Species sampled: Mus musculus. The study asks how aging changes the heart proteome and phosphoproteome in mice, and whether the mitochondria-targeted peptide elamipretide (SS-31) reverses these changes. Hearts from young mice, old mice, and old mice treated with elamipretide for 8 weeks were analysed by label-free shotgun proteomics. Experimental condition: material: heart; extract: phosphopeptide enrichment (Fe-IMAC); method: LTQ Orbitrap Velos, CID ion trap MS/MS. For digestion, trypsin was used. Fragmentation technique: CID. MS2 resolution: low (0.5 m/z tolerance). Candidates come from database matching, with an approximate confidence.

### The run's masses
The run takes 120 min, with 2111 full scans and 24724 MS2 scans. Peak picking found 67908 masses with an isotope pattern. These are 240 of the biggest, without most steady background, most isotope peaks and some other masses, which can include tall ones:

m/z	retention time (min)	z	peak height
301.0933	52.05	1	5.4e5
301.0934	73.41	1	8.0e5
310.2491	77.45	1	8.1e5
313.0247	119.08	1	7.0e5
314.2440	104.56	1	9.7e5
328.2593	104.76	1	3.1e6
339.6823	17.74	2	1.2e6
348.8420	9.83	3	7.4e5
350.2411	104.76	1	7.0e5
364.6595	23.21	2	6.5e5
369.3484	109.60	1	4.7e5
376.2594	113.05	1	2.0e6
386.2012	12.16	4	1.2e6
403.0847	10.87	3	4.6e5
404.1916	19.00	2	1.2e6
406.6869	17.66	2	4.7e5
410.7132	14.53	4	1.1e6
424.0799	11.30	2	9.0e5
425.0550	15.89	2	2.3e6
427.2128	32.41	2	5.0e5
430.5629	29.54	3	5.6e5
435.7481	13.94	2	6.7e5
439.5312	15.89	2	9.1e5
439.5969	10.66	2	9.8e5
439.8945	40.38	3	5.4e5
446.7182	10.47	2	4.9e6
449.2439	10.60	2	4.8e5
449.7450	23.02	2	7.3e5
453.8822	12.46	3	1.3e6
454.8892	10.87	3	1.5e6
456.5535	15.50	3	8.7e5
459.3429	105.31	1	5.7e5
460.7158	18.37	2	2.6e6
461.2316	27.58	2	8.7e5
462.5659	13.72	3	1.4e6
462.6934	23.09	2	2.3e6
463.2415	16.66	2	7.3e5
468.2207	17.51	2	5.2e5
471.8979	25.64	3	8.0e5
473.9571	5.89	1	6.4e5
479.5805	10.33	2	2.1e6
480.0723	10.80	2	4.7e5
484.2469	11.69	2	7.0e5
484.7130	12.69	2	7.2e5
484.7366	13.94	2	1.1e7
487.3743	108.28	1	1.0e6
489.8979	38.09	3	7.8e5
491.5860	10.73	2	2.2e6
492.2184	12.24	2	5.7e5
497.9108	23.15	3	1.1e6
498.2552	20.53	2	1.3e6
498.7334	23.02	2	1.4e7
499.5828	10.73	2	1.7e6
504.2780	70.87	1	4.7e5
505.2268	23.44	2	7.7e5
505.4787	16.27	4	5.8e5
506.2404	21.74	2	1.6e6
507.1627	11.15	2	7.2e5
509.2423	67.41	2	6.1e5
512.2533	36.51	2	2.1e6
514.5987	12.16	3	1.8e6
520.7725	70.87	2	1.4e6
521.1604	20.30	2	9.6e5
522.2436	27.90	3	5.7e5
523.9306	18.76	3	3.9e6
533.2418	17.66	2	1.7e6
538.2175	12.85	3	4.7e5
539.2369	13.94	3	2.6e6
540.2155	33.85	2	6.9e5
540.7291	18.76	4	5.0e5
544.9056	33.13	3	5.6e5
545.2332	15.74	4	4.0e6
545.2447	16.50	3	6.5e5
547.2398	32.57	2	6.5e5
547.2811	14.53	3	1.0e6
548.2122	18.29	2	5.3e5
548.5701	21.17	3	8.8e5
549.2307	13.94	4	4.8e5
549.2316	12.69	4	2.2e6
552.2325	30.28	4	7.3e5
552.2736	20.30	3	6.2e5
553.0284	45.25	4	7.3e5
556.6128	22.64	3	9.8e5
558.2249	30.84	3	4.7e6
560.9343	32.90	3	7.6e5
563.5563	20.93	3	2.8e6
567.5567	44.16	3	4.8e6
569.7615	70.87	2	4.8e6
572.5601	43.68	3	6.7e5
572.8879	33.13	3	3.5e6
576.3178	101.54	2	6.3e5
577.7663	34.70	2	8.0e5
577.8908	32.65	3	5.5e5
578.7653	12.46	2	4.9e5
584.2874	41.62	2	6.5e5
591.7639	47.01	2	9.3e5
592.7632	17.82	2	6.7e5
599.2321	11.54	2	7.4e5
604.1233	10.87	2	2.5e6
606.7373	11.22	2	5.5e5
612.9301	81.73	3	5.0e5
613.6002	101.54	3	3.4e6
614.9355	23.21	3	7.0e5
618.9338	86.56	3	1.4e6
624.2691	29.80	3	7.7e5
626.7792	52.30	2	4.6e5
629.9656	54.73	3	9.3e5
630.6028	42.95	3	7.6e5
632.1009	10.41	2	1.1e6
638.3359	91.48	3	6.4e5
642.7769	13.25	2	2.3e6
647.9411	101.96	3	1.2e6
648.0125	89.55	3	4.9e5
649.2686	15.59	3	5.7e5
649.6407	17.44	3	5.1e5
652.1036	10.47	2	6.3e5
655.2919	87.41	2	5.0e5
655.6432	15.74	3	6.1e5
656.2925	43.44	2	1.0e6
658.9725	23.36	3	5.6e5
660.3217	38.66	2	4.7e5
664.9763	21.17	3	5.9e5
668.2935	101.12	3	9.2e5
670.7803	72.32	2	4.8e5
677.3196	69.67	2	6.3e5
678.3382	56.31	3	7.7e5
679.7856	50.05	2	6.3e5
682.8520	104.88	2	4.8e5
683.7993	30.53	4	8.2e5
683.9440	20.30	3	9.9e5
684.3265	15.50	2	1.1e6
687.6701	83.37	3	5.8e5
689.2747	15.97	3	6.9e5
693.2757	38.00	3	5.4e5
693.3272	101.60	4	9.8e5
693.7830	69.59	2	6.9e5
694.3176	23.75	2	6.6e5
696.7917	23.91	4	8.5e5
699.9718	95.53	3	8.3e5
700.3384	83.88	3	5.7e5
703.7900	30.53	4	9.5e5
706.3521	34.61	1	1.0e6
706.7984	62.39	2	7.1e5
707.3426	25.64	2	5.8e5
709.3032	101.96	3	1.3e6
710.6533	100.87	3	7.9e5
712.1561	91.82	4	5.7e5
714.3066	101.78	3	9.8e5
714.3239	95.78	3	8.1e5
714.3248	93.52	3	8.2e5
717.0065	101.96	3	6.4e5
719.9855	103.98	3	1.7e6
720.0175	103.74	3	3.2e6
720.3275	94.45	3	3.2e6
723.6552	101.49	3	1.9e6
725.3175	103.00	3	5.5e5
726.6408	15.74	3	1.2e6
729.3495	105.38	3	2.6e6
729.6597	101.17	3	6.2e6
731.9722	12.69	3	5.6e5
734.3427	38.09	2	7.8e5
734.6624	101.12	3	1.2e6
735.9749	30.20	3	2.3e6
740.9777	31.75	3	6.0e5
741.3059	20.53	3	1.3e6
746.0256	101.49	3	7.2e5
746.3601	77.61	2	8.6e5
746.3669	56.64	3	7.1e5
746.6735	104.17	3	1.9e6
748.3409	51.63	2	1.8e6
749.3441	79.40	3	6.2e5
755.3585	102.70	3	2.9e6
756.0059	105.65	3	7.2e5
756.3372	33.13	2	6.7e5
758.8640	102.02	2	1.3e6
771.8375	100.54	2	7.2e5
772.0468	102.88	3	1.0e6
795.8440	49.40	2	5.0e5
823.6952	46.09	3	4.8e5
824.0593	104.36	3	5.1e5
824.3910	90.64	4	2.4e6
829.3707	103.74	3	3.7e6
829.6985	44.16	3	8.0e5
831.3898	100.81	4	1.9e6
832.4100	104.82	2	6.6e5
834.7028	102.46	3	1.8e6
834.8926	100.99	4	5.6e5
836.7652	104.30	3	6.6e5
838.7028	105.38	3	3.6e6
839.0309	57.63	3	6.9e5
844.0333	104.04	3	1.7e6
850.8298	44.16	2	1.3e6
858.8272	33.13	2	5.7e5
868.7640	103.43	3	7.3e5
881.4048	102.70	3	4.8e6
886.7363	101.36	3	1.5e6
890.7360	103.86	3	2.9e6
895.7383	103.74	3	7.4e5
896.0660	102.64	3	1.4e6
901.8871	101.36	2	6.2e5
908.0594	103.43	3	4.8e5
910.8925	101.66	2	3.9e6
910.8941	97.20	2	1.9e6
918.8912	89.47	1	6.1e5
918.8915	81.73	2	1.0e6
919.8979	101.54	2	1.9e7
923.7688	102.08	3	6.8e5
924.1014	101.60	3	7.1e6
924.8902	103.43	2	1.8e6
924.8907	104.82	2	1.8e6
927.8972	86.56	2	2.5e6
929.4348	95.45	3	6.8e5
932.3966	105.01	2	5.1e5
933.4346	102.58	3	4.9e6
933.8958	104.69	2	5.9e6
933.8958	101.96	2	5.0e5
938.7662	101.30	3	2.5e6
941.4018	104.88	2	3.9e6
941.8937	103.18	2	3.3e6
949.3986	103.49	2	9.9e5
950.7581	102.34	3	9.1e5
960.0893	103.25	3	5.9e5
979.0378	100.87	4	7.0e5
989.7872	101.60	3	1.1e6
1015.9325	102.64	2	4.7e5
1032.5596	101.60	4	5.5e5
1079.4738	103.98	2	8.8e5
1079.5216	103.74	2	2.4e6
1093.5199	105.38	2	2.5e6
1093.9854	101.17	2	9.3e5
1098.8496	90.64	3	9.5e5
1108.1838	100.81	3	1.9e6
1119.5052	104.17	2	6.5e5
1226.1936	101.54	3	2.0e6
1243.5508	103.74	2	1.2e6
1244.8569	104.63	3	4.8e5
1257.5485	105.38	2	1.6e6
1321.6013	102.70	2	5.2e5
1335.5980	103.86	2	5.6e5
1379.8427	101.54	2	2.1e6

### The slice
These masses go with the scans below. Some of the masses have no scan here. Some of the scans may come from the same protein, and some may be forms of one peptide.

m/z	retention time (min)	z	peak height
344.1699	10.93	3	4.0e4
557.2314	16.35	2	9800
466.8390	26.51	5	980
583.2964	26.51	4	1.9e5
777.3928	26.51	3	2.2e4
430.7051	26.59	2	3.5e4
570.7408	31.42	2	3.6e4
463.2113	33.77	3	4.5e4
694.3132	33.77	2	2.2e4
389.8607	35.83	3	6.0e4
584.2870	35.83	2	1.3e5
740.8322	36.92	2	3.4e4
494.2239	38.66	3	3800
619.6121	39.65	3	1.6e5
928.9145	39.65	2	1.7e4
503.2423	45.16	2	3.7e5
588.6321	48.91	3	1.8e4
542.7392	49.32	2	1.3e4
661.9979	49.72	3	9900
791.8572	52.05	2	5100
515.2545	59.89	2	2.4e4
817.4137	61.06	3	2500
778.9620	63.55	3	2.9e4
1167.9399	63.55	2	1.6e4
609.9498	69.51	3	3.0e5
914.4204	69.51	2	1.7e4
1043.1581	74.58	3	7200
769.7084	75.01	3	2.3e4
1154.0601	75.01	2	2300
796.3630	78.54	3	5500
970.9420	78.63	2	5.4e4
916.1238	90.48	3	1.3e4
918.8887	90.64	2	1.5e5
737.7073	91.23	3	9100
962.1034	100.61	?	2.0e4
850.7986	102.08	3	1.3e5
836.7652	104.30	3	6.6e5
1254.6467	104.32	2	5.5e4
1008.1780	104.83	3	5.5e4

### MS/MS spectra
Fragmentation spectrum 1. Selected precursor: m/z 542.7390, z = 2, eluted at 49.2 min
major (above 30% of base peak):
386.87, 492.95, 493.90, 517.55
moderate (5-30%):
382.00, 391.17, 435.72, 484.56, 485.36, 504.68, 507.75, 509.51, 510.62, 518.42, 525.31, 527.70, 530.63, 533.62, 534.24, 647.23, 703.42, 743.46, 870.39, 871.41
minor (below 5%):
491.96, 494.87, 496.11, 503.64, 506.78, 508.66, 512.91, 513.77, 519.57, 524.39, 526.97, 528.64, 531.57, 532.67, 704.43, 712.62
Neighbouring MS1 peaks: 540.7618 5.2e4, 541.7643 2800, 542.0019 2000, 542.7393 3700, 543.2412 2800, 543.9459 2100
First choice: DVS(+79.97)PSQFPK
How sure: 85%
From: Nascent polypeptide-associated complex subunit alpha, muscle-specific form (Naca, P70670)
Assigned peaks:
  391.17 y3
  703.42 y6
  870.39 y7
  435.72 y7++
  485.36 y8++
  382.00 b3
  386.87 y7-H3PO4++
  743.46 b7-H3PO4
  493.90 precursor-H3PO4++
  533.62 precursor-H2O++
  704.43 y6 isotope

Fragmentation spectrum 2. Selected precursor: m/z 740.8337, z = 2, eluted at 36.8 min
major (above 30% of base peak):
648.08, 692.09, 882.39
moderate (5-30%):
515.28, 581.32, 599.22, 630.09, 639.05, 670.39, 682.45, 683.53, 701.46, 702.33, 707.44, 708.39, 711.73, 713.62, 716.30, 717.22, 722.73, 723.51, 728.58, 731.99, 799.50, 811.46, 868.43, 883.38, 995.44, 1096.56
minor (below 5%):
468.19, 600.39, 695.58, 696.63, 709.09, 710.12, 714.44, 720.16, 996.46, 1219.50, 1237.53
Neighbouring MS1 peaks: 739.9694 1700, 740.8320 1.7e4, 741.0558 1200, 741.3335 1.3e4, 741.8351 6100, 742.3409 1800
First choice: DAPTTLAES(+79.97)PSSPK
How sure: 90%
From: Nascent polypeptide-associated complex subunit alpha, muscle-specific form (Naca, P70670)
Assigned peaks:
  515.28 y5
  682.45 y6
  811.46 y7
  882.39 y8
  995.44 y9
  1096.56 y10
  648.08 y12++
  599.22 b6
  670.39 b7
  799.50 b8
  1237.53 b12
  713.62 y7-H3PO4
  639.05 y12-H2O++
  468.19 b5-H2O
  581.32 b6-H2O
  868.43 b9-H3PO4
  1219.50 b12-H2O
  692.09 precursor-H3PO4++
  731.99 precursor-H2O++
  600.39 b6 isotope
  883.38 y8 isotope
  996.46 y9 isotope

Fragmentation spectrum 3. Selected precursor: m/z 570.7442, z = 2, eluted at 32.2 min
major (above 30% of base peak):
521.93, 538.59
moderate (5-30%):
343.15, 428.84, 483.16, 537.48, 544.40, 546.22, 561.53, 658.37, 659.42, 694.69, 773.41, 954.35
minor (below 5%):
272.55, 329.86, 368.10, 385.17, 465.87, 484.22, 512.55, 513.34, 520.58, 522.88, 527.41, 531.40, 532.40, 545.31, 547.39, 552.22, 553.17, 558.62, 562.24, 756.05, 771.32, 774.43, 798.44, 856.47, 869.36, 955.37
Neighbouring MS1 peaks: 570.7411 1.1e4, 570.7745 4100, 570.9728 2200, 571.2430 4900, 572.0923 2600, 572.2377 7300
First choice: SVT(+79.97)DPAM(+15.99)APR
How sure: 98%
From: Nascent polypeptide-associated complex subunit alpha, muscle-specific form (Naca, P70670)
Assigned peaks:
  343.15 y3
  658.37 y6
  329.86 y6++
  773.41 y7
  954.35 y8
  527.41 y9++
  368.10 b3
  483.16 b4
  798.44 b7
  869.36 b8
  856.47 y8-H3PO4
  428.84 y8-H3PO4++
  385.17 b4-H3PO4
  771.32 b8-H3PO4
  552.22 a5
  521.93 precursor-H3PO4++
  484.22 b4 isotope
  659.42 y6 isotope
  774.43 y7 isotope

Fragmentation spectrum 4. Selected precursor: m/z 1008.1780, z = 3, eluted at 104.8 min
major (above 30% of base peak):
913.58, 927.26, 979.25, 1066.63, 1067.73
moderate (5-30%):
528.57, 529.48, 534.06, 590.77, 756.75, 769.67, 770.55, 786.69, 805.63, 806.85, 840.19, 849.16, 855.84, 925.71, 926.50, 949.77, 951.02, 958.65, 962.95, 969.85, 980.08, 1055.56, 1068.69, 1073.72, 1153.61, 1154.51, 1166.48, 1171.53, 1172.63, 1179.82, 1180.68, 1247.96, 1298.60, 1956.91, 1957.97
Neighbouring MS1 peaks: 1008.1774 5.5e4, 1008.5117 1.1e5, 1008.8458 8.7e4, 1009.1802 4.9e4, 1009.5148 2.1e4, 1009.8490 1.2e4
First choice: GSALSGASS(+79.97)PLYPLEVSFLPEAGLAVQGPK
How sure: 50%
Runners-up: GSALSGAS(+79.97)SPLYPLEVSFLPEAGLAVQGPK [15%]; GSALS(+79.97)GASSPLYPLEVSFLPEAGLAVQGPK [10%]; GS(+79.97)ALSGASSPLYPLEVSFLPEAGLAVQGPK [5%]
From: Nascent polypeptide-associated complex subunit alpha, muscle-specific form (Naca, P70670)
Assigned peaks, taking the likeliest candidate:
  528.57 y5
  769.67 y8
  1066.63 y11
  534.06 y11++
  1179.82 y12
  590.77 y12++
  926.50 y18++
  1171.53 b12
  805.63 b16++
  849.16 b17++
  1956.91 b19
  979.25 b19++
  1247.96 b25++
  1055.56 y20-H2O++
  1298.60 y26-H3PO4++
  1073.72 b12-H3PO4
  1153.61 b12-H2O
  913.58 b18-H2O++
  756.75 b16-H3PO4++ or y15++
  969.85 b19-H2O++ or y10
  770.55 y8 isotope
  1067.73 y11 isotope
  1154.51 b12-H2O isotope
  1172.63 b12 isotope

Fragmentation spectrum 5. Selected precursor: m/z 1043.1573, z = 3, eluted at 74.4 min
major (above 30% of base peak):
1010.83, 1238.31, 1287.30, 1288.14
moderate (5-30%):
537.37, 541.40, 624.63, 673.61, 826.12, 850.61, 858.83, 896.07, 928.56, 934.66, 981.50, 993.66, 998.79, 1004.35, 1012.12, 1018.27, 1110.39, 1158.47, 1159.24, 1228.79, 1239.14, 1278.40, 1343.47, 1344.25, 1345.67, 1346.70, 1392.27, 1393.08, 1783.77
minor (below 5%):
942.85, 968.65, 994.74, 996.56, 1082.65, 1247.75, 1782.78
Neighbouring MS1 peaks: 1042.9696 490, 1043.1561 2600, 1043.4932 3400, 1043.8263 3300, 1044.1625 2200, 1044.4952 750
First choice: VSSAPIPC(+57.02)PSPS(+79.97)PAPSAVPS(+79.97)PPKNVAAEQK
How sure: 70%
Runners-up: VSSAPIPC(+57.02)PS(+79.97)PSPAPSAVPS(+79.97)PPKNVAAEQK [25%]
From: BAG family molecular chaperone regulator 3 (Bag3, Q9JLV1)
Assigned peaks, taking the likeliest candidate:
  541.40 y10++
  1345.67 y12
  850.61 y16++
  934.66 y18++
  1018.27 y19++
  1110.39 y21++
  1158.47 y22++
  1287.30 y24++
  858.83 y24+++
  1392.27 y26++
  928.56 y26+++
  981.50 y28+++
  996.56 b10
  1782.78 b18
  1247.75 y12-H3PO4
  1004.35 y29-H2O+++
  537.37 b6-H2O
  624.63 y12-H3PO4++ or y11++
  826.12 y23+++ or y24-H3PO4+++
  896.07 y26-H3PO4+++ or y25+++
  1238.31 y24-H3PO4++ or y23++
  1278.40 b26-H3PO4++ or y24-H2O++
  1343.47 y25++ or y26-H3PO4++
  1010.83 precursor-H3PO4+++

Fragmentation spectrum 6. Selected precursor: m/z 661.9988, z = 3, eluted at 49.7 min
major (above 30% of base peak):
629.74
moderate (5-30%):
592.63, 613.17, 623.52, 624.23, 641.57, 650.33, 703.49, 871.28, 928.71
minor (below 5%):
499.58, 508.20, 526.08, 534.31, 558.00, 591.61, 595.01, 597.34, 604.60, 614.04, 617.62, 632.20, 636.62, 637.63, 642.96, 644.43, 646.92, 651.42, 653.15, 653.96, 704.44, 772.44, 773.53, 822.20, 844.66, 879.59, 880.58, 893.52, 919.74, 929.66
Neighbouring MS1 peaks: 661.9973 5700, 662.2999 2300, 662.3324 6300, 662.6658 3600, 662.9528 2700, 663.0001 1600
First choice: KATEIAASKDVS(+79.97)PSQFPK
How sure: 95%
From: Nascent polypeptide-associated complex subunit alpha, muscle-specific form (Naca, P70670)
Assigned peaks:
  703.49 y6
  650.33 y11++
  629.74 precursor-H3PO4+++
  704.44 y6 isotope

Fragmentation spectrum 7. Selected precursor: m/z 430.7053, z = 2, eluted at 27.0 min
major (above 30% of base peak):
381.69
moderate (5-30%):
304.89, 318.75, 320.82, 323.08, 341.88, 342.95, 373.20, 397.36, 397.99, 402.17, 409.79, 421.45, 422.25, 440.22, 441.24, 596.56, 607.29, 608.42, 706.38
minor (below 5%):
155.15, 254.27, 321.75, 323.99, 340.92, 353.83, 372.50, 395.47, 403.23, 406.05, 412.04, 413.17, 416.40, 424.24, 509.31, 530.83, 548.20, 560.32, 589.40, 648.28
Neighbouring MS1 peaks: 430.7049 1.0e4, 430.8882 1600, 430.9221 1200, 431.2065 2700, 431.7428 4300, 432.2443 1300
First choice: GPVS(+79.97)PPAR
How sure: 99%
From: Nascent polypeptide-associated complex subunit alpha, muscle-specific form (Naca, P70670)
Assigned peaks:
  440.22 y4
  607.29 y5
  706.38 y6
  402.17 y7++
  155.15 b2
  254.27 b3
  509.31 y5-H3PO4
  589.40 y5-H2O
  323.08 b4-H3PO4
  381.69 precursor-H3PO4++
  441.24 y4 isotope

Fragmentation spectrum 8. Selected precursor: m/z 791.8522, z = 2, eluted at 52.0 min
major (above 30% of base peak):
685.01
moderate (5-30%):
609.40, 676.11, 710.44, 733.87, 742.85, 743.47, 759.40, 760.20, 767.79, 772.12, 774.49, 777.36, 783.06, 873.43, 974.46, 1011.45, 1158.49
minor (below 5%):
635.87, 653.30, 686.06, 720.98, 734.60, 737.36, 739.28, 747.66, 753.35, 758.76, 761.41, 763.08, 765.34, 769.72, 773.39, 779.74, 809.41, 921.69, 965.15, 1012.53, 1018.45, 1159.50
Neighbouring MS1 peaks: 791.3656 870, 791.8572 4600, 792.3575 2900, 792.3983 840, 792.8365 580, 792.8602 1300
First choice: VDPIM(+15.99)SDVTPTS(+79.97)PK
How sure: 80%
Runners-up: VDPIM(+15.99)SDVTPT(+79.97)SPK [10%]
From: Nascent polypeptide-associated complex subunit alpha, muscle-specific form (Naca, P70670)
Assigned peaks, taking the likeliest candidate:
  609.40 y5
  710.44 y6
  809.41 y7
  1011.45 y9
  1158.49 y10
  685.01 y12++
  774.49 b7
  873.43 b8
  974.46 b9
  676.11 y12-H2O++
  783.06 precursor-H2O++
  1012.53 y9 isotope
  1159.50 y10 isotope

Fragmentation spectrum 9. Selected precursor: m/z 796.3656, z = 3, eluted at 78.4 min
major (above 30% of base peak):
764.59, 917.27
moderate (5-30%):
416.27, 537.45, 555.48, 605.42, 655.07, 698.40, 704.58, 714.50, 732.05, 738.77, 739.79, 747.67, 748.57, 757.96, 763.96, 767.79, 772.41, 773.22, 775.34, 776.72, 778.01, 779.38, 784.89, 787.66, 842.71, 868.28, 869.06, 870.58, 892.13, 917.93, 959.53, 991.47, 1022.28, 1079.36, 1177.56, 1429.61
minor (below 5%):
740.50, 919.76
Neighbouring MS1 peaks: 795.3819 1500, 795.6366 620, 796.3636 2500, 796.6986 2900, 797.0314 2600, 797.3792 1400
First choice: VSSAPIPC(+57.02)PS(+79.97)PSPAPSAVPS(+79.97)PPK
How sure: 60%
Runners-up: VSSAPIPC(+57.02)PSPS(+79.97)PAPSAVPS(+79.97)PPK [30%]
From: BAG family molecular chaperone regulator 3 (Bag3, Q9JLV1)
Assigned peaks, taking the likeliest candidate:
  605.42 y5
  704.58 y6
  775.34 y7
  959.53 y9
  917.27 y17++
  1022.28 y19++
  555.48 b6
  842.71 b17++
  892.13 b18++
  779.38 y15-H2O++
  537.45 b6-H2O
  714.50 b15-H3PO4++
  757.96 b16-H3PO4++
  868.28 y17-H3PO4++ or y16++

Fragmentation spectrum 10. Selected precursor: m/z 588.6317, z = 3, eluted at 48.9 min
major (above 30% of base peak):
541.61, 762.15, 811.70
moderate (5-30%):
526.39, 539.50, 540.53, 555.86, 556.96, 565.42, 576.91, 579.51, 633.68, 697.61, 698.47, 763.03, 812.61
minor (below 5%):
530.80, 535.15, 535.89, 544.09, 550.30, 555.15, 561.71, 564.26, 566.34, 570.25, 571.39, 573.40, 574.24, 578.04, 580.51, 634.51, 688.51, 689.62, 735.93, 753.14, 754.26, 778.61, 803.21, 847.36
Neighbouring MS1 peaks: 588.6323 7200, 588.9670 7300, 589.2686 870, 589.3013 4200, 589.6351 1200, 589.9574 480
First choice: AAVEQLTEEQKNEFK
How sure: 95%
From: Troponin C, slow skeletal and cardiac muscles (Tnnc1, P19123)
Assigned peaks:
  576.91 y9++
  633.68 y10++
  697.61 y11++
  762.15 y12++
  811.70 y13++
  541.61 y13+++ or b10-H2O++

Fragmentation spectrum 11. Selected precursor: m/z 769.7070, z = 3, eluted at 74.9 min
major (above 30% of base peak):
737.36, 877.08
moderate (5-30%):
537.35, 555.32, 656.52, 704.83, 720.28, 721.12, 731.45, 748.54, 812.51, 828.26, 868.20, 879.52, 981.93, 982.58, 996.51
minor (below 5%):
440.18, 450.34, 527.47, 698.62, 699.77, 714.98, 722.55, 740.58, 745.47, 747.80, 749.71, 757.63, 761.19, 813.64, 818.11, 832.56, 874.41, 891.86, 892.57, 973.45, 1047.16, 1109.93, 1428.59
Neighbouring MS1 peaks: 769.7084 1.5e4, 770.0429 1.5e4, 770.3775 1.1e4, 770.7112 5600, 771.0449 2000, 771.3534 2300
First choice: VSSAPIPC(+57.02)PSPS(+79.97)PAPSAVPSPPK
How sure: 85%
Runners-up: VSSAPIPC(+57.02)PS(+79.97)PSPAPSAVPSPPK [5%]
From: BAG family molecular chaperone regulator 3 (Bag3, Q9JLV1)
Assigned peaks, taking the likeliest candidate:
  879.52 y9
  656.52 y13++
  748.54 y15++
  877.08 y17++
  981.93 y19++
  555.32 b6
  812.51 b8
  996.51 b10
  1428.59 b14
  537.35 b6-H2O
  737.36 precursor-H3PO4+++
  813.64 b8 isotope

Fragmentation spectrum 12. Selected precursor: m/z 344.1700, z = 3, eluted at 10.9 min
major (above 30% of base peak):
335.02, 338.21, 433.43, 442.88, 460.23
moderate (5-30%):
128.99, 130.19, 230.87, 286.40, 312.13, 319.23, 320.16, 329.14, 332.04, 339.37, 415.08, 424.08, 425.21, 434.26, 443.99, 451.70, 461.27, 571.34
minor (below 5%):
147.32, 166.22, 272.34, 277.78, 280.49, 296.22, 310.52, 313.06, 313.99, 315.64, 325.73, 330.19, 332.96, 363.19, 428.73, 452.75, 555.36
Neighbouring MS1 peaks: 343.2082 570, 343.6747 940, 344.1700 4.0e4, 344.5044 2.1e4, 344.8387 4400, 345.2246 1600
First choice: (+27.99)-HGGYKPTDK
How sure: 90%
From: Creatine kinase M-type (Ckm, P07310)
Assigned peaks:
  363.19 y3
  460.23 y4
  230.87 y4++
  433.43 y8++
  286.40 b5++
  335.02 b6++
  442.88 b8++
  128.99 y1-H2O
  338.21 precursor-H2O+++
  461.27 y4 isotope

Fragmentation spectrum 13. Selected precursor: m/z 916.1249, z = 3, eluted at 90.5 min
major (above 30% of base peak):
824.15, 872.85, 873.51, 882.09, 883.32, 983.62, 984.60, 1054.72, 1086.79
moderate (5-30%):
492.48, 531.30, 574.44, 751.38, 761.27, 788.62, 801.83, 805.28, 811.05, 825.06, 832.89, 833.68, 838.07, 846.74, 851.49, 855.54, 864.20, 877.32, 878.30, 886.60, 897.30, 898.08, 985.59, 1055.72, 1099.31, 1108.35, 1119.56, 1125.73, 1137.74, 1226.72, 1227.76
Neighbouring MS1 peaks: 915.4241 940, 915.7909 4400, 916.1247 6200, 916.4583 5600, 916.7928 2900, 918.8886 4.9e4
First choice: AGSKETPTTPS(+79.97)PEGVTAAPLEIPISSK isolated at M+1
How sure: 55%
Runners-up: AGSKETPTT(+79.97)PSPEGVTAAPLEIPISSK isolated at M+1 [20%]; AGSKET(+79.97)PTTPSPEGVTAAPLEIPISSK isolated at M+1 [5%]; AGSKETPT(+79.97)TPSPEGVTAAPLEIPISSK isolated at M+1 [5%]
From: Nascent polypeptide-associated complex subunit alpha, muscle-specific form (Naca, P70670)
Assigned peaks, taking the likeliest candidate:
  531.30 y5
  886.60 y8
  983.62 y9
  492.48 y9++
  1054.72 y10
  1125.73 y11
  1226.72 y12
  805.28 y16++
  1086.79 y21++
  574.44 b6
  873.51 b9
  811.05 b16++
  846.74 b17++
  882.09 b18++
  1108.35 b22++
  855.54 b9-H2O
  1119.56 b11-H2O
  751.38 b15-H2O++
  832.89 b18-H3PO4++
  1099.31 b22-H2O++
  984.60 y9 isotope
  1055.72 y10 isotope
  1227.76 y12 isotope

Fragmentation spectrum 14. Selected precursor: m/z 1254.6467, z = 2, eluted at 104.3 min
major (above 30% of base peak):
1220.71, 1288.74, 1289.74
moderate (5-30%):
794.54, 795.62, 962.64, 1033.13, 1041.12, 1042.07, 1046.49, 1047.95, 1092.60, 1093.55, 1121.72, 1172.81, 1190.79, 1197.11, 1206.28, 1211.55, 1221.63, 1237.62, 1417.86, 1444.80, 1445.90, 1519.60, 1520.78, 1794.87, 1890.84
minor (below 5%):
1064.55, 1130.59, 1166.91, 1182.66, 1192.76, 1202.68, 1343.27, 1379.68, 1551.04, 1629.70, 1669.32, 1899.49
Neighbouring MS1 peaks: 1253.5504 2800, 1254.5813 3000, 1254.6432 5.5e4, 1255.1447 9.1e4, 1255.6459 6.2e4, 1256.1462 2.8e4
First choice: (-17.03)-QFPAPPASATLGVPVS(+79.97)PLPATEGLK
How sure: 75%
Runners-up: (-17.03)-QFPAPPASATLGVPVSPLPAT(+79.97)EGLK [15%]
From: Nascent polypeptide-associated complex subunit alpha, muscle-specific form (Naca, P70670)
Assigned peaks, taking the likeliest candidate:
  1092.60 y10
  1288.74 y12
  1444.80 y14
  1064.55 b11
  1121.72 b12
  1220.71 b13
  1190.79 y12-H3PO4
  1046.49 b11-H2O
  1202.68 b13-H2O
  1192.76 a13
  1093.55 y10 isotope
  1289.74 y12 isotope

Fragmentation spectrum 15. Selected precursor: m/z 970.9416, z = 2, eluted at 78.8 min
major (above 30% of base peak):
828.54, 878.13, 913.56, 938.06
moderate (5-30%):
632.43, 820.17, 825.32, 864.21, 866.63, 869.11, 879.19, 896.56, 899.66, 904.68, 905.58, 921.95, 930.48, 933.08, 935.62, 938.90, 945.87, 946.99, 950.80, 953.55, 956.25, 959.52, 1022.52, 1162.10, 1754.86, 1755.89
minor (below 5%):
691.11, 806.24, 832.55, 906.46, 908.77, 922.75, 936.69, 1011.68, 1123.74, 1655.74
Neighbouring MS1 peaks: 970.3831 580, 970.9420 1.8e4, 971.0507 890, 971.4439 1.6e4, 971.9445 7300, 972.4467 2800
First choice: AAT(+79.97)PPNPSNPADSAGNLVAP
How sure: 30%
Runners-up: AATPPNPS(+79.97)NPADSAGNLVAP [25%]
From: BAG family molecular chaperone regulator 3 (Bag3, Q9JLV1), if the peptide is right
Assigned peaks, taking the likeliest candidate:
  1011.68 y11
  632.43 b6
  930.48 b9
  1655.74 b17
  1754.86 b18
  896.56 y10-H2O
  832.55 b9-H3PO4
  913.56 b9-NH3
  1755.89 b18 isotope

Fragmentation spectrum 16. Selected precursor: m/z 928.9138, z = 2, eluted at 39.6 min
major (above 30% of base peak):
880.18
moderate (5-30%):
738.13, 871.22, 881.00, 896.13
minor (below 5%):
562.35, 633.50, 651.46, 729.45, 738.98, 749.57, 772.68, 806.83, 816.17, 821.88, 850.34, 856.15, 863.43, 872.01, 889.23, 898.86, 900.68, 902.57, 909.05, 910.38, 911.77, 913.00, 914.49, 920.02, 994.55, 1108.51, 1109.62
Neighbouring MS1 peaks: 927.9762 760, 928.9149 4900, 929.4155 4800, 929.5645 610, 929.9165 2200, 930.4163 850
First choice: SQS(+79.97)PLRGGMTEAAQTDK
How sure: 90%
Runners-up: S(+79.97)QSPLRGGMTEAAQTDK [10%]
From: BAG family molecular chaperone regulator 3 (Bag3, Q9JLV1)
Assigned peaks, taking the likeliest candidate:
  1108.51 y11
  738.13 y14++
  772.68 y15-H3PO4++
  651.46 b6-H3PO4
  880.18 precursor-H3PO4++
  920.02 precursor-H2O++
  1109.62 y11 isotope

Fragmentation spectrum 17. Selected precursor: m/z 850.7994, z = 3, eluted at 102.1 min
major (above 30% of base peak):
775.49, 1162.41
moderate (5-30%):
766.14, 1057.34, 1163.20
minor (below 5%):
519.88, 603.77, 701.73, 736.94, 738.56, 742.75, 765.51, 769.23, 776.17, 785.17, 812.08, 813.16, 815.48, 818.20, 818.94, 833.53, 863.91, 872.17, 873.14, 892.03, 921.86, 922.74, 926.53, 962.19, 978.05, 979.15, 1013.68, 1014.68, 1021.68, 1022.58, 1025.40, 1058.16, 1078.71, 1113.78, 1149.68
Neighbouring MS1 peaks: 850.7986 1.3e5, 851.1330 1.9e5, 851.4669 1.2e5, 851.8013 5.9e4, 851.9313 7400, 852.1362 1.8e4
First choice: NLPISALVNVGAPVS(+79.97)PAQAGLPTRK
How sure: 98%
From: Nascent polypeptide-associated complex subunit alpha, muscle-specific form (Naca, P70670)
Assigned peaks:
  701.73 y13++
  872.17 y17++
  921.86 y18++
  978.05 y19++
  1057.34 y21++
  1162.41 y23++
  775.49 y23+++
  1021.68 b10
  766.14 y16-H3PO4++
  1022.58 b10 isotope

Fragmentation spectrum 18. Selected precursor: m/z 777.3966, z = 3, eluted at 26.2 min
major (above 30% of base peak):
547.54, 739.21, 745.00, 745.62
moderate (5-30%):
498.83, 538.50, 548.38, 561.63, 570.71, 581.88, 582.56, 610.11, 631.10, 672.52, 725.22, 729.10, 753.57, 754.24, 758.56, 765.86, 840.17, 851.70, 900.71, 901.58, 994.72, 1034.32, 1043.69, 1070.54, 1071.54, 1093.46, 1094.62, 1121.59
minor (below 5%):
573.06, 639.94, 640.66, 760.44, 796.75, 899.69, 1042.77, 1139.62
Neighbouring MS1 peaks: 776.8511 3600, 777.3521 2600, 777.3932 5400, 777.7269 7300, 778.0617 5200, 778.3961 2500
First choice: EADSKPVSQKS(+79.97)PPPAEKVEVK
How sure: 95%
From: BAG family molecular chaperone regulator 3 (Bag3, Q9JLV1)
Assigned peaks:
  899.69 y8
  498.83 y9++
  1093.46 y10
  547.54 y10++
  631.10 y11++
  900.71 y16++
  672.52 y18+++
  1070.54 b10
  538.50 y10-H2O++
  581.88 y11-H3PO4++
  753.57 y14-H3PO4++
  1139.62 b11-H3PO4
  570.71 b11-H3PO4++
  1043.69 b20-H3PO4++
  851.70 y16-H3PO4++ or y15++
  745.00 precursor-H3PO4+++
  1071.54 b10 isotope
  1094.62 y10 isotope

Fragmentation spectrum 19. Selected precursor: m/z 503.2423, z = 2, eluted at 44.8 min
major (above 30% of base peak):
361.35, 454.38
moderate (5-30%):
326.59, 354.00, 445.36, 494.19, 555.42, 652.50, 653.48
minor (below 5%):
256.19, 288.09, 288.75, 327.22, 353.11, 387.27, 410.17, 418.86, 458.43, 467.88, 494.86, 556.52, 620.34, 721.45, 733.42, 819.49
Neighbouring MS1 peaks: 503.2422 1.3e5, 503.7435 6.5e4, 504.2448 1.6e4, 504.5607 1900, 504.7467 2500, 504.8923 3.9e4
First choice: ADS(+79.97)PPAVIR
How sure: 99%
From: Nascent polypeptide-associated complex subunit alpha, muscle-specific form (Naca, P70670)
Assigned peaks:
  288.09 y2
  387.27 y3
  555.42 y5
  652.50 y6
  819.49 y7
  354.00 b3
  721.45 y7-H3PO4
  361.35 y7-H3PO4++
  418.86 y8-H3PO4++
  256.19 b3-H3PO4
  353.11 b4-H3PO4
  620.34 b7-H3PO4
  733.42 b8-H3PO4
  454.38 precursor-H3PO4++
  556.52 y5 isotope
  653.48 y6 isotope

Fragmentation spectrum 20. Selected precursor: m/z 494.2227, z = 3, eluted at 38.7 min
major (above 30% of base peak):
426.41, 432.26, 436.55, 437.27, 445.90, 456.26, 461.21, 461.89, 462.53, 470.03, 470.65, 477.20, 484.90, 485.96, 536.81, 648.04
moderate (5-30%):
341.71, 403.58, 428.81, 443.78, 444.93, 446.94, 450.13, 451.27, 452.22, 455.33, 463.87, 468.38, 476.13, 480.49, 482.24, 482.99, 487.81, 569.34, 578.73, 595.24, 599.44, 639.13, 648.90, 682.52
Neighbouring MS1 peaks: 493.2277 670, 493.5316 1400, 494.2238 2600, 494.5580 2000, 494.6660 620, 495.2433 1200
First choice: DAPTTLAESPSS(+79.97)PK
How sure: 70%
Runners-up: DAPTTLAESPS(+79.97)SPK [15%]; DAPTTLAES(+79.97)PSSPK [5%]
From: Nascent polypeptide-associated complex subunit alpha, muscle-specific form (Naca, P70670)
Assigned peaks, taking the likeliest candidate:
  595.24 y5
  648.04 y12++
  443.78 b9++
  599.44 y11++ or b6
  461.89 precursor-H3PO4+++

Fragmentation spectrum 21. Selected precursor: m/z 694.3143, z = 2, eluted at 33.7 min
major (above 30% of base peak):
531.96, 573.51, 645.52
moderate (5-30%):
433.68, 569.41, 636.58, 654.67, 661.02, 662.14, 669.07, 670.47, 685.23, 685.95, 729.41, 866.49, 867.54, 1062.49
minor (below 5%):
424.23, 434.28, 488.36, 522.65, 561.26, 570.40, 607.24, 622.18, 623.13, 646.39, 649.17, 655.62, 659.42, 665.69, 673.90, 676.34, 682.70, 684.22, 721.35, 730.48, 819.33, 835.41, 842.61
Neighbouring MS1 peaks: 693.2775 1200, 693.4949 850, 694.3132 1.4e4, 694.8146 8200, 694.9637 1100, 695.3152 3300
First choice: SGT(+79.97)PVHC(+57.02)PSPIR
How sure: 90%
Runners-up: S(+79.97)GTPVHC(+57.02)PSPIR [10%]
From: BAG family molecular chaperone regulator 3 (Bag3, Q9JLV1)
Assigned peaks, taking the likeliest candidate:
  569.41 y5
  729.41 y6
  866.49 y7
  531.96 y9++
  659.42 b6
  819.33 b7
  573.51 y10-H3PO4++
  424.23 b5-H3PO4
  561.26 b6-H3PO4
  721.35 b7-H3PO4
  645.52 precursor-H3PO4++
  685.23 precursor-H2O++
  570.40 y5 isotope
  730.48 y6 isotope

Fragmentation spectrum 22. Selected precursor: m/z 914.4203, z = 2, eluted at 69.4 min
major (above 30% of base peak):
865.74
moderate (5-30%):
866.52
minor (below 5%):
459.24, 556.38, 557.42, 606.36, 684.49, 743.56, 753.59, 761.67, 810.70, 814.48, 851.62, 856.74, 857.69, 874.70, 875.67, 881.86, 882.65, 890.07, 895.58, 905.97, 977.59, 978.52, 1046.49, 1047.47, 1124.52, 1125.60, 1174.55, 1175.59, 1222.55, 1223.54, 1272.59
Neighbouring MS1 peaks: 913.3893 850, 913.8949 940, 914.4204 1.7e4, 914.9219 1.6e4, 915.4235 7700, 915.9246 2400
First choice: (-17.03)-QPHLFHAYS(+79.97)QPGVQR
How sure: 99%
From: BAG family molecular chaperone regulator 3 (Bag3, Q9JLV1)
Assigned peaks:
  556.38 y5
  684.49 y6
  810.70 y13++
  606.36 b5
  814.48 b7
  1272.59 b10
  761.67 y13-H3PO4++
  1046.49 b9-H3PO4
  1174.55 b10-H3PO4
  865.74 precursor-H3PO4++
  557.42 y5 isotope

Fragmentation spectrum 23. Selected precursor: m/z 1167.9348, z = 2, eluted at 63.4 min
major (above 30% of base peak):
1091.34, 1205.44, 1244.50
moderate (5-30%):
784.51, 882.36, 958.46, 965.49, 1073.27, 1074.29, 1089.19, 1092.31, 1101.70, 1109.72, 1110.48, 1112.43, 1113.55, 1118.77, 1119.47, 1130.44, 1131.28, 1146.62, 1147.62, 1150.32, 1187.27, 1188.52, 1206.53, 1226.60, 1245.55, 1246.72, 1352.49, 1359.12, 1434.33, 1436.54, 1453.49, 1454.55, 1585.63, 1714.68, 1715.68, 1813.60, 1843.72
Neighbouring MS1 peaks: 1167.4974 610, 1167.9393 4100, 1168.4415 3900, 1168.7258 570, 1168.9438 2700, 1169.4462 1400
First choice: RVS(+79.97)VC(+57.02)AETFNPDEEEEDND
How sure: 99%
From: cAMP-dependent protein kinase type II-alpha regulatory subunit (Prkar2a, P12367)
Assigned peaks:
  1091.34 y9
  1205.44 y10
  1352.49 y11
  1453.49 y12
  1813.60 y15
  882.36 b7
  1130.44 b9
  1244.50 b10
  1585.63 b13
  1714.68 b14
  1843.72 b15
  1101.70 b18++
  1073.27 y9-H2O
  1074.29 y9-NH3
  1436.54 y12-NH3
  965.49 b8-H2O
  1112.43 b9-H2O
  1146.62 b10-H3PO4
  1226.60 b10-H2O
  784.51 b7-H3PO4 or b13-H2O++
  1092.31 y9 isotope
  1113.55 b9-H2O isotope
  1131.28 b9 isotope
  1147.62 b10-H3PO4 isotope
  1206.53 y10 isotope
  1245.55 b10 isotope
  1454.55 y12 isotope
  1715.68 b14 isotope

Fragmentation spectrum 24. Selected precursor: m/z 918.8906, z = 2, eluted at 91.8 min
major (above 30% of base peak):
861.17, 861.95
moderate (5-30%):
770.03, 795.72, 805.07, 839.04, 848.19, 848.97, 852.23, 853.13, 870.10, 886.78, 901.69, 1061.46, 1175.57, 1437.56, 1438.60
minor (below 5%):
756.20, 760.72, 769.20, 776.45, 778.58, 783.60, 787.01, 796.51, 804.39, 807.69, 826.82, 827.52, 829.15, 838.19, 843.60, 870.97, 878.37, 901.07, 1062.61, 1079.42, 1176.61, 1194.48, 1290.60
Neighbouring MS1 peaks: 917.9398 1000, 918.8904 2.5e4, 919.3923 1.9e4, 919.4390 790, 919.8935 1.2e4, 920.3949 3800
First choice: unassigned

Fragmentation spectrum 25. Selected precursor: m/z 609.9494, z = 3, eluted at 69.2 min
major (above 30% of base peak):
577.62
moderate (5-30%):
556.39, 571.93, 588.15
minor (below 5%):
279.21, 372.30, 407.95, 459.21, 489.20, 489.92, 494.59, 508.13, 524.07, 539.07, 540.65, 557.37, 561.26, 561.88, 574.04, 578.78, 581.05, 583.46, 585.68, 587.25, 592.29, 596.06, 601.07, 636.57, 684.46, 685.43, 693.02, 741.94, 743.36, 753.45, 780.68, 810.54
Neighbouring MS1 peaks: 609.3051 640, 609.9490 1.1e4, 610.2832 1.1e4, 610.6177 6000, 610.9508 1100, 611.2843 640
First choice: (-17.03)-QPHLFHAYS(+79.97)QPGVQR
How sure: 98%
From: BAG family molecular chaperone regulator 3 (Bag3, Q9JLV1)
Assigned peaks:
  556.39 y5
  524.07 b9-H3PO4++
  588.15 b10-H3PO4++ or b5-H2O
  577.62 precursor-H3PO4+++
  557.37 y5 isotope

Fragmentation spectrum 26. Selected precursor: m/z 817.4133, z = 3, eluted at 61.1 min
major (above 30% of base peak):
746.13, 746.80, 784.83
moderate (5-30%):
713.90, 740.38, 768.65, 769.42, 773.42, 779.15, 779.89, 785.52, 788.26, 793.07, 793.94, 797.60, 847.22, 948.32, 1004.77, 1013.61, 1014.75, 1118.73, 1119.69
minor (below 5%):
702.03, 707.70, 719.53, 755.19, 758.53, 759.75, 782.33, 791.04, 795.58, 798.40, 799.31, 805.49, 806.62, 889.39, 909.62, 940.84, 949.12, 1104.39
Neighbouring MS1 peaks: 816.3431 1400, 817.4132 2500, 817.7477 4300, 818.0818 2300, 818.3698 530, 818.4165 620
First choice: VDPIMSDVTPTS(+79.97)PKKTSATAVPK
How sure: 50%
Runners-up: VDPIMSDVTPTSPKKTS(+79.97)ATAVPK [15%]; VDPIMSDVTPTSPKKT(+79.97)SATAVPK [10%]; VDPIMSDVTPTSPKKTSAT(+79.97)AVPK [5%]
From: Nascent polypeptide-associated complex subunit alpha, muscle-specific form (Naca, P70670), if the peptide is right
Assigned peaks, taking the likeliest candidate:
  746.80 y14++
  948.32 y18++
  713.90 y20+++
  746.13 y21+++
  1013.61 y19++ or y10-NH3
  784.83 precursor-H3PO4+++

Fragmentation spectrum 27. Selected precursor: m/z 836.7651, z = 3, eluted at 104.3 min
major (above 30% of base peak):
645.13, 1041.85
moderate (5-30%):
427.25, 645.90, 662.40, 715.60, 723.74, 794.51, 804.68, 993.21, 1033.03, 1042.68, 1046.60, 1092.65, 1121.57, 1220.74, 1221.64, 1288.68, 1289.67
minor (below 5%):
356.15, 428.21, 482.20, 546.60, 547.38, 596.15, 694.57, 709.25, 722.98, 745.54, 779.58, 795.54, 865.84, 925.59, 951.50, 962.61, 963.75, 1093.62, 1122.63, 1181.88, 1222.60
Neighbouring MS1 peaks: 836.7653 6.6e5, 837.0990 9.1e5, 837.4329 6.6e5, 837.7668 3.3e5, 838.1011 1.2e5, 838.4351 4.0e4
First choice: (-17.03)-QFPAPPASATLGVPVS(+79.97)PLPATEGLK
How sure: 98%
From: Nascent polypeptide-associated complex subunit alpha, muscle-specific form (Naca, P70670)
Assigned peaks:
  715.60 y7
  925.59 y9
  1092.65 y10
  1288.68 y12
  645.13 y12++
  694.57 y13++
  722.98 y14++
  1041.85 y21++
  356.15 b3
  427.25 b4
  951.50 b10
  1121.57 b12
  1220.74 b13
  1181.88 b24++
  1046.60 b11-H2O
  1122.63 b12 isotope
  1221.64 b13 isotope
  1289.67 y12 isotope

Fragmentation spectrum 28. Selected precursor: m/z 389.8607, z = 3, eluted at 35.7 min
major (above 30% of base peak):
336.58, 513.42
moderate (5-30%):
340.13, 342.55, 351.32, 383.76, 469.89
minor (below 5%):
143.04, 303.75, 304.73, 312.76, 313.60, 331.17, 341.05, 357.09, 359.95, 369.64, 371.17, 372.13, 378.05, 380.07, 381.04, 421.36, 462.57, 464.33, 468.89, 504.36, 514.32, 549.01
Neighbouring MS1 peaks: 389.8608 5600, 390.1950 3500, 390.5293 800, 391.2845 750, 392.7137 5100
First choice: AASPFRS(+79.97)PVR
How sure: 95%
Runners-up: AAS(+79.97)PFRSPVR [5%]
From: BAG family molecular chaperone regulator 3 (Bag3, Q9JLV1)
Assigned peaks, taking the likeliest candidate:
  371.17 y3
  469.89 y7++
  513.42 y8++
  342.55 y8+++
  336.58 y8-H2O+++
  383.76 precursor-H2O+++

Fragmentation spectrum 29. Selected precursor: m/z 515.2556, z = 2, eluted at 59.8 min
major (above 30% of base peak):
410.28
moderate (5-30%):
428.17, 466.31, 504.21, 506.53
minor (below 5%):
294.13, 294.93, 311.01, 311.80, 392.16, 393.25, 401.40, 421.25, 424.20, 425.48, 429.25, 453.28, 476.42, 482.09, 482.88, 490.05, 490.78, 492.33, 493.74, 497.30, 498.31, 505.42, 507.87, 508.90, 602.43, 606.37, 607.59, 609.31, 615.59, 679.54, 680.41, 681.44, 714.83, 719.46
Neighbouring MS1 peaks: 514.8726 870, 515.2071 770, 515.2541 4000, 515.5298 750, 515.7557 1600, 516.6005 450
First choice: (-17.03)-QVPLT(+79.97)PSPK
How sure: 40%
Runners-up: (-17.03)-QVPLTPS(+79.97)PK [35%]
From: Nascent polypeptide-associated complex subunit alpha, muscle-specific form (Naca, P70670), if the peptide is right
Assigned peaks, taking the likeliest candidate:
  428.17 y4
  609.31 y5
  410.28 y7++
  504.21 b5-H3PO4
  681.44 b6-H2O
  466.31 precursor-H3PO4++
  506.53 precursor-H2O++
  429.25 y4 isotope

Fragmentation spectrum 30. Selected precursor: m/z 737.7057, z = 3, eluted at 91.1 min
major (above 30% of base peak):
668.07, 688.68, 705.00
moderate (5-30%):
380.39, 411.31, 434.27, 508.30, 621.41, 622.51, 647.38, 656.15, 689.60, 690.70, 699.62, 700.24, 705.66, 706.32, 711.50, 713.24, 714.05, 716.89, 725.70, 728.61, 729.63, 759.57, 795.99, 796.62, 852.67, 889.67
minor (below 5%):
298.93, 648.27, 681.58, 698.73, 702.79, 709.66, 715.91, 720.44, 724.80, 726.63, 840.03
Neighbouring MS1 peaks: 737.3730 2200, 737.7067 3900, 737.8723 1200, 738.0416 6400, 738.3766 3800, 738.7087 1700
First choice: (-17.03)-QVPAEILPSPQKT(+79.97)PEVTASR
How sure: 60%
Runners-up: (-17.03)-QVPAEILPS(+79.97)PQKTPEVTASR [25%]
From: Nascent polypeptide-associated complex subunit alpha, muscle-specific form (Naca, P70670)
Assigned peaks, taking the likeliest candidate:
  434.27 y4
  759.57 y7
  647.38 y11++
  795.99 y14++
  852.67 y15++
  668.07 y18+++
  621.41 b6
  840.03 b15++
  889.67 b16++
  690.70 y13-H3PO4++ or y12++
  705.00 precursor-H3PO4+++
  622.51 b6 isotope

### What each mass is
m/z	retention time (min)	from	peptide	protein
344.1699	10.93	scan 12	(+27.99)-HGGYKPTDK	Ckm
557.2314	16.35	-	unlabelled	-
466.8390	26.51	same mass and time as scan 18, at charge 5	EADSKPVSQKS(+79.97)PPPAEKVEVK	Bag3
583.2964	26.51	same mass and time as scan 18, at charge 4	EADSKPVSQKS(+79.97)PPPAEKVEVK	Bag3
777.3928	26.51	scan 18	EADSKPVSQKS(+79.97)PPPAEKVEVK	Bag3
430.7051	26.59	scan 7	GPVS(+79.97)PPAR	Naca
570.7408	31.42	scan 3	SVT(+79.97)DPAM(+15.99)APR	Naca
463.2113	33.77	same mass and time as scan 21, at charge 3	SGT(+79.97)PVHC(+57.02)PSPIR (site uncertain)	Bag3
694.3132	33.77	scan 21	SGT(+79.97)PVHC(+57.02)PSPIR (site uncertain)	Bag3
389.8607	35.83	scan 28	AASPFRS(+79.97)PVR (site uncertain)	Bag3
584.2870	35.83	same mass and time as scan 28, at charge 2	AASPFRS(+79.97)PVR (site uncertain)	Bag3
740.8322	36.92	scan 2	DAPTTLAES(+79.97)PSSPK	Naca
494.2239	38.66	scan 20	DAPTTLAESPSS(+79.97)PK (site uncertain)	Naca
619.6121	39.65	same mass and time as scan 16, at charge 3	SQS(+79.97)PLRGGMTEAAQTDK (site uncertain)	Bag3
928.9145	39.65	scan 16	SQS(+79.97)PLRGGMTEAAQTDK (site uncertain)	Bag3
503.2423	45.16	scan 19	ADS(+79.97)PPAVIR	Naca
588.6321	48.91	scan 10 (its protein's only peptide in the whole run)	AAVEQLTEEQKNEFK	Tnnc1 (rests on one peptide)
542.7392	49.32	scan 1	DVS(+79.97)PSQFPK	Naca
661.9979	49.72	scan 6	KATEIAASKDVS(+79.97)PSQFPK	Naca
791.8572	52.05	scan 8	VDPIM(+15.99)SDVTPTS(+79.97)PK (site uncertain)	Naca
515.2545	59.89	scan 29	(-17.03)-QVPLT(+79.97)PSPK (only a guess)	Naca, if the peptide is right
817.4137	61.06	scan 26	VDPIMSDVTPTS(+79.97)PKKTSATAVPK (uncertain)	Naca, if the peptide is right
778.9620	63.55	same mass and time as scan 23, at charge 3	RVS(+79.97)VC(+57.02)AETFNPDEEEEDND	Prkar2a
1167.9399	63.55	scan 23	RVS(+79.97)VC(+57.02)AETFNPDEEEEDND	Prkar2a
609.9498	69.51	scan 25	(-17.03)-QPHLFHAYS(+79.97)QPGVQR	Bag3
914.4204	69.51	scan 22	(-17.03)-QPHLFHAYS(+79.97)QPGVQR	Bag3
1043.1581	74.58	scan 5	VSSAPIPC(+57.02)PSPS(+79.97)PAPSAVPS(+79.97)PPKNVAAEQK (site uncertain)	Bag3
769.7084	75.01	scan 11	VSSAPIPC(+57.02)PSPS(+79.97)PAPSAVPSPPK (site uncertain)	Bag3
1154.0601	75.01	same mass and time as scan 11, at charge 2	VSSAPIPC(+57.02)PSPS(+79.97)PAPSAVPSPPK (site uncertain)	Bag3
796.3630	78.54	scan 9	VSSAPIPC(+57.02)PS(+79.97)PSPAPSAVPS(+79.97)PPK (site uncertain)	Bag3
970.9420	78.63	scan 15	AAT(+79.97)PPNPSNPADSAGNLVAP (only a guess)	Bag3, if the peptide is right
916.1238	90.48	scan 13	AGSKETPTTPS(+79.97)PEGVTAAPLEIPISSK isolated at M+1 (site uncertain)	Naca
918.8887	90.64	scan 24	unlabelled	-
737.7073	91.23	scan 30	(-17.03)-QVPAEILPSPQKT(+79.97)PEVTASR (site uncertain)	Naca
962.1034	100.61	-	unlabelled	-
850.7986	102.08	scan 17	NLPISALVNVGAPVS(+79.97)PAQAGLPTRK	Naca
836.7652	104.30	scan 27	(-17.03)-QFPAPPASATLGVPVS(+79.97)PLPATEGLK	Naca
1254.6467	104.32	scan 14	(-17.03)-QFPAPPASATLGVPVS(+79.97)PLPATEGLK (site uncertain)	Naca
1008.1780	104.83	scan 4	GSALSGASS(+79.97)PLYPLEVSFLPEAGLAVQGPK (site uncertain)	Naca

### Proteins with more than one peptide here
- Scans 1, 2, 3, 4, 6, 7, 8, 13, 14, 17, 19, 20, 27 and 30: 12 peptides of Nascent polypeptide-associated complex subunit alpha, muscle-specific form (Naca, P70670). These scans cover residues 254-261, 455-504, 563-571, 588-597, 710-739, 782-801, 811-824, 918-935, 1390-1416 and 1481-1494 of its 2187 residues. Scans 26 and 29 may belong here too.
- Scans 5, 9, 11, 16, 18, 21, 22, 25 and 28: 7 peptides of BAG family molecular chaperone regulator 3 (Bag3, Q9JLV1). These scans cover residues 109-123, 136-152, 268-277, 289-300 and 350-400 of its 577 residues. Scan 15 may belong here too.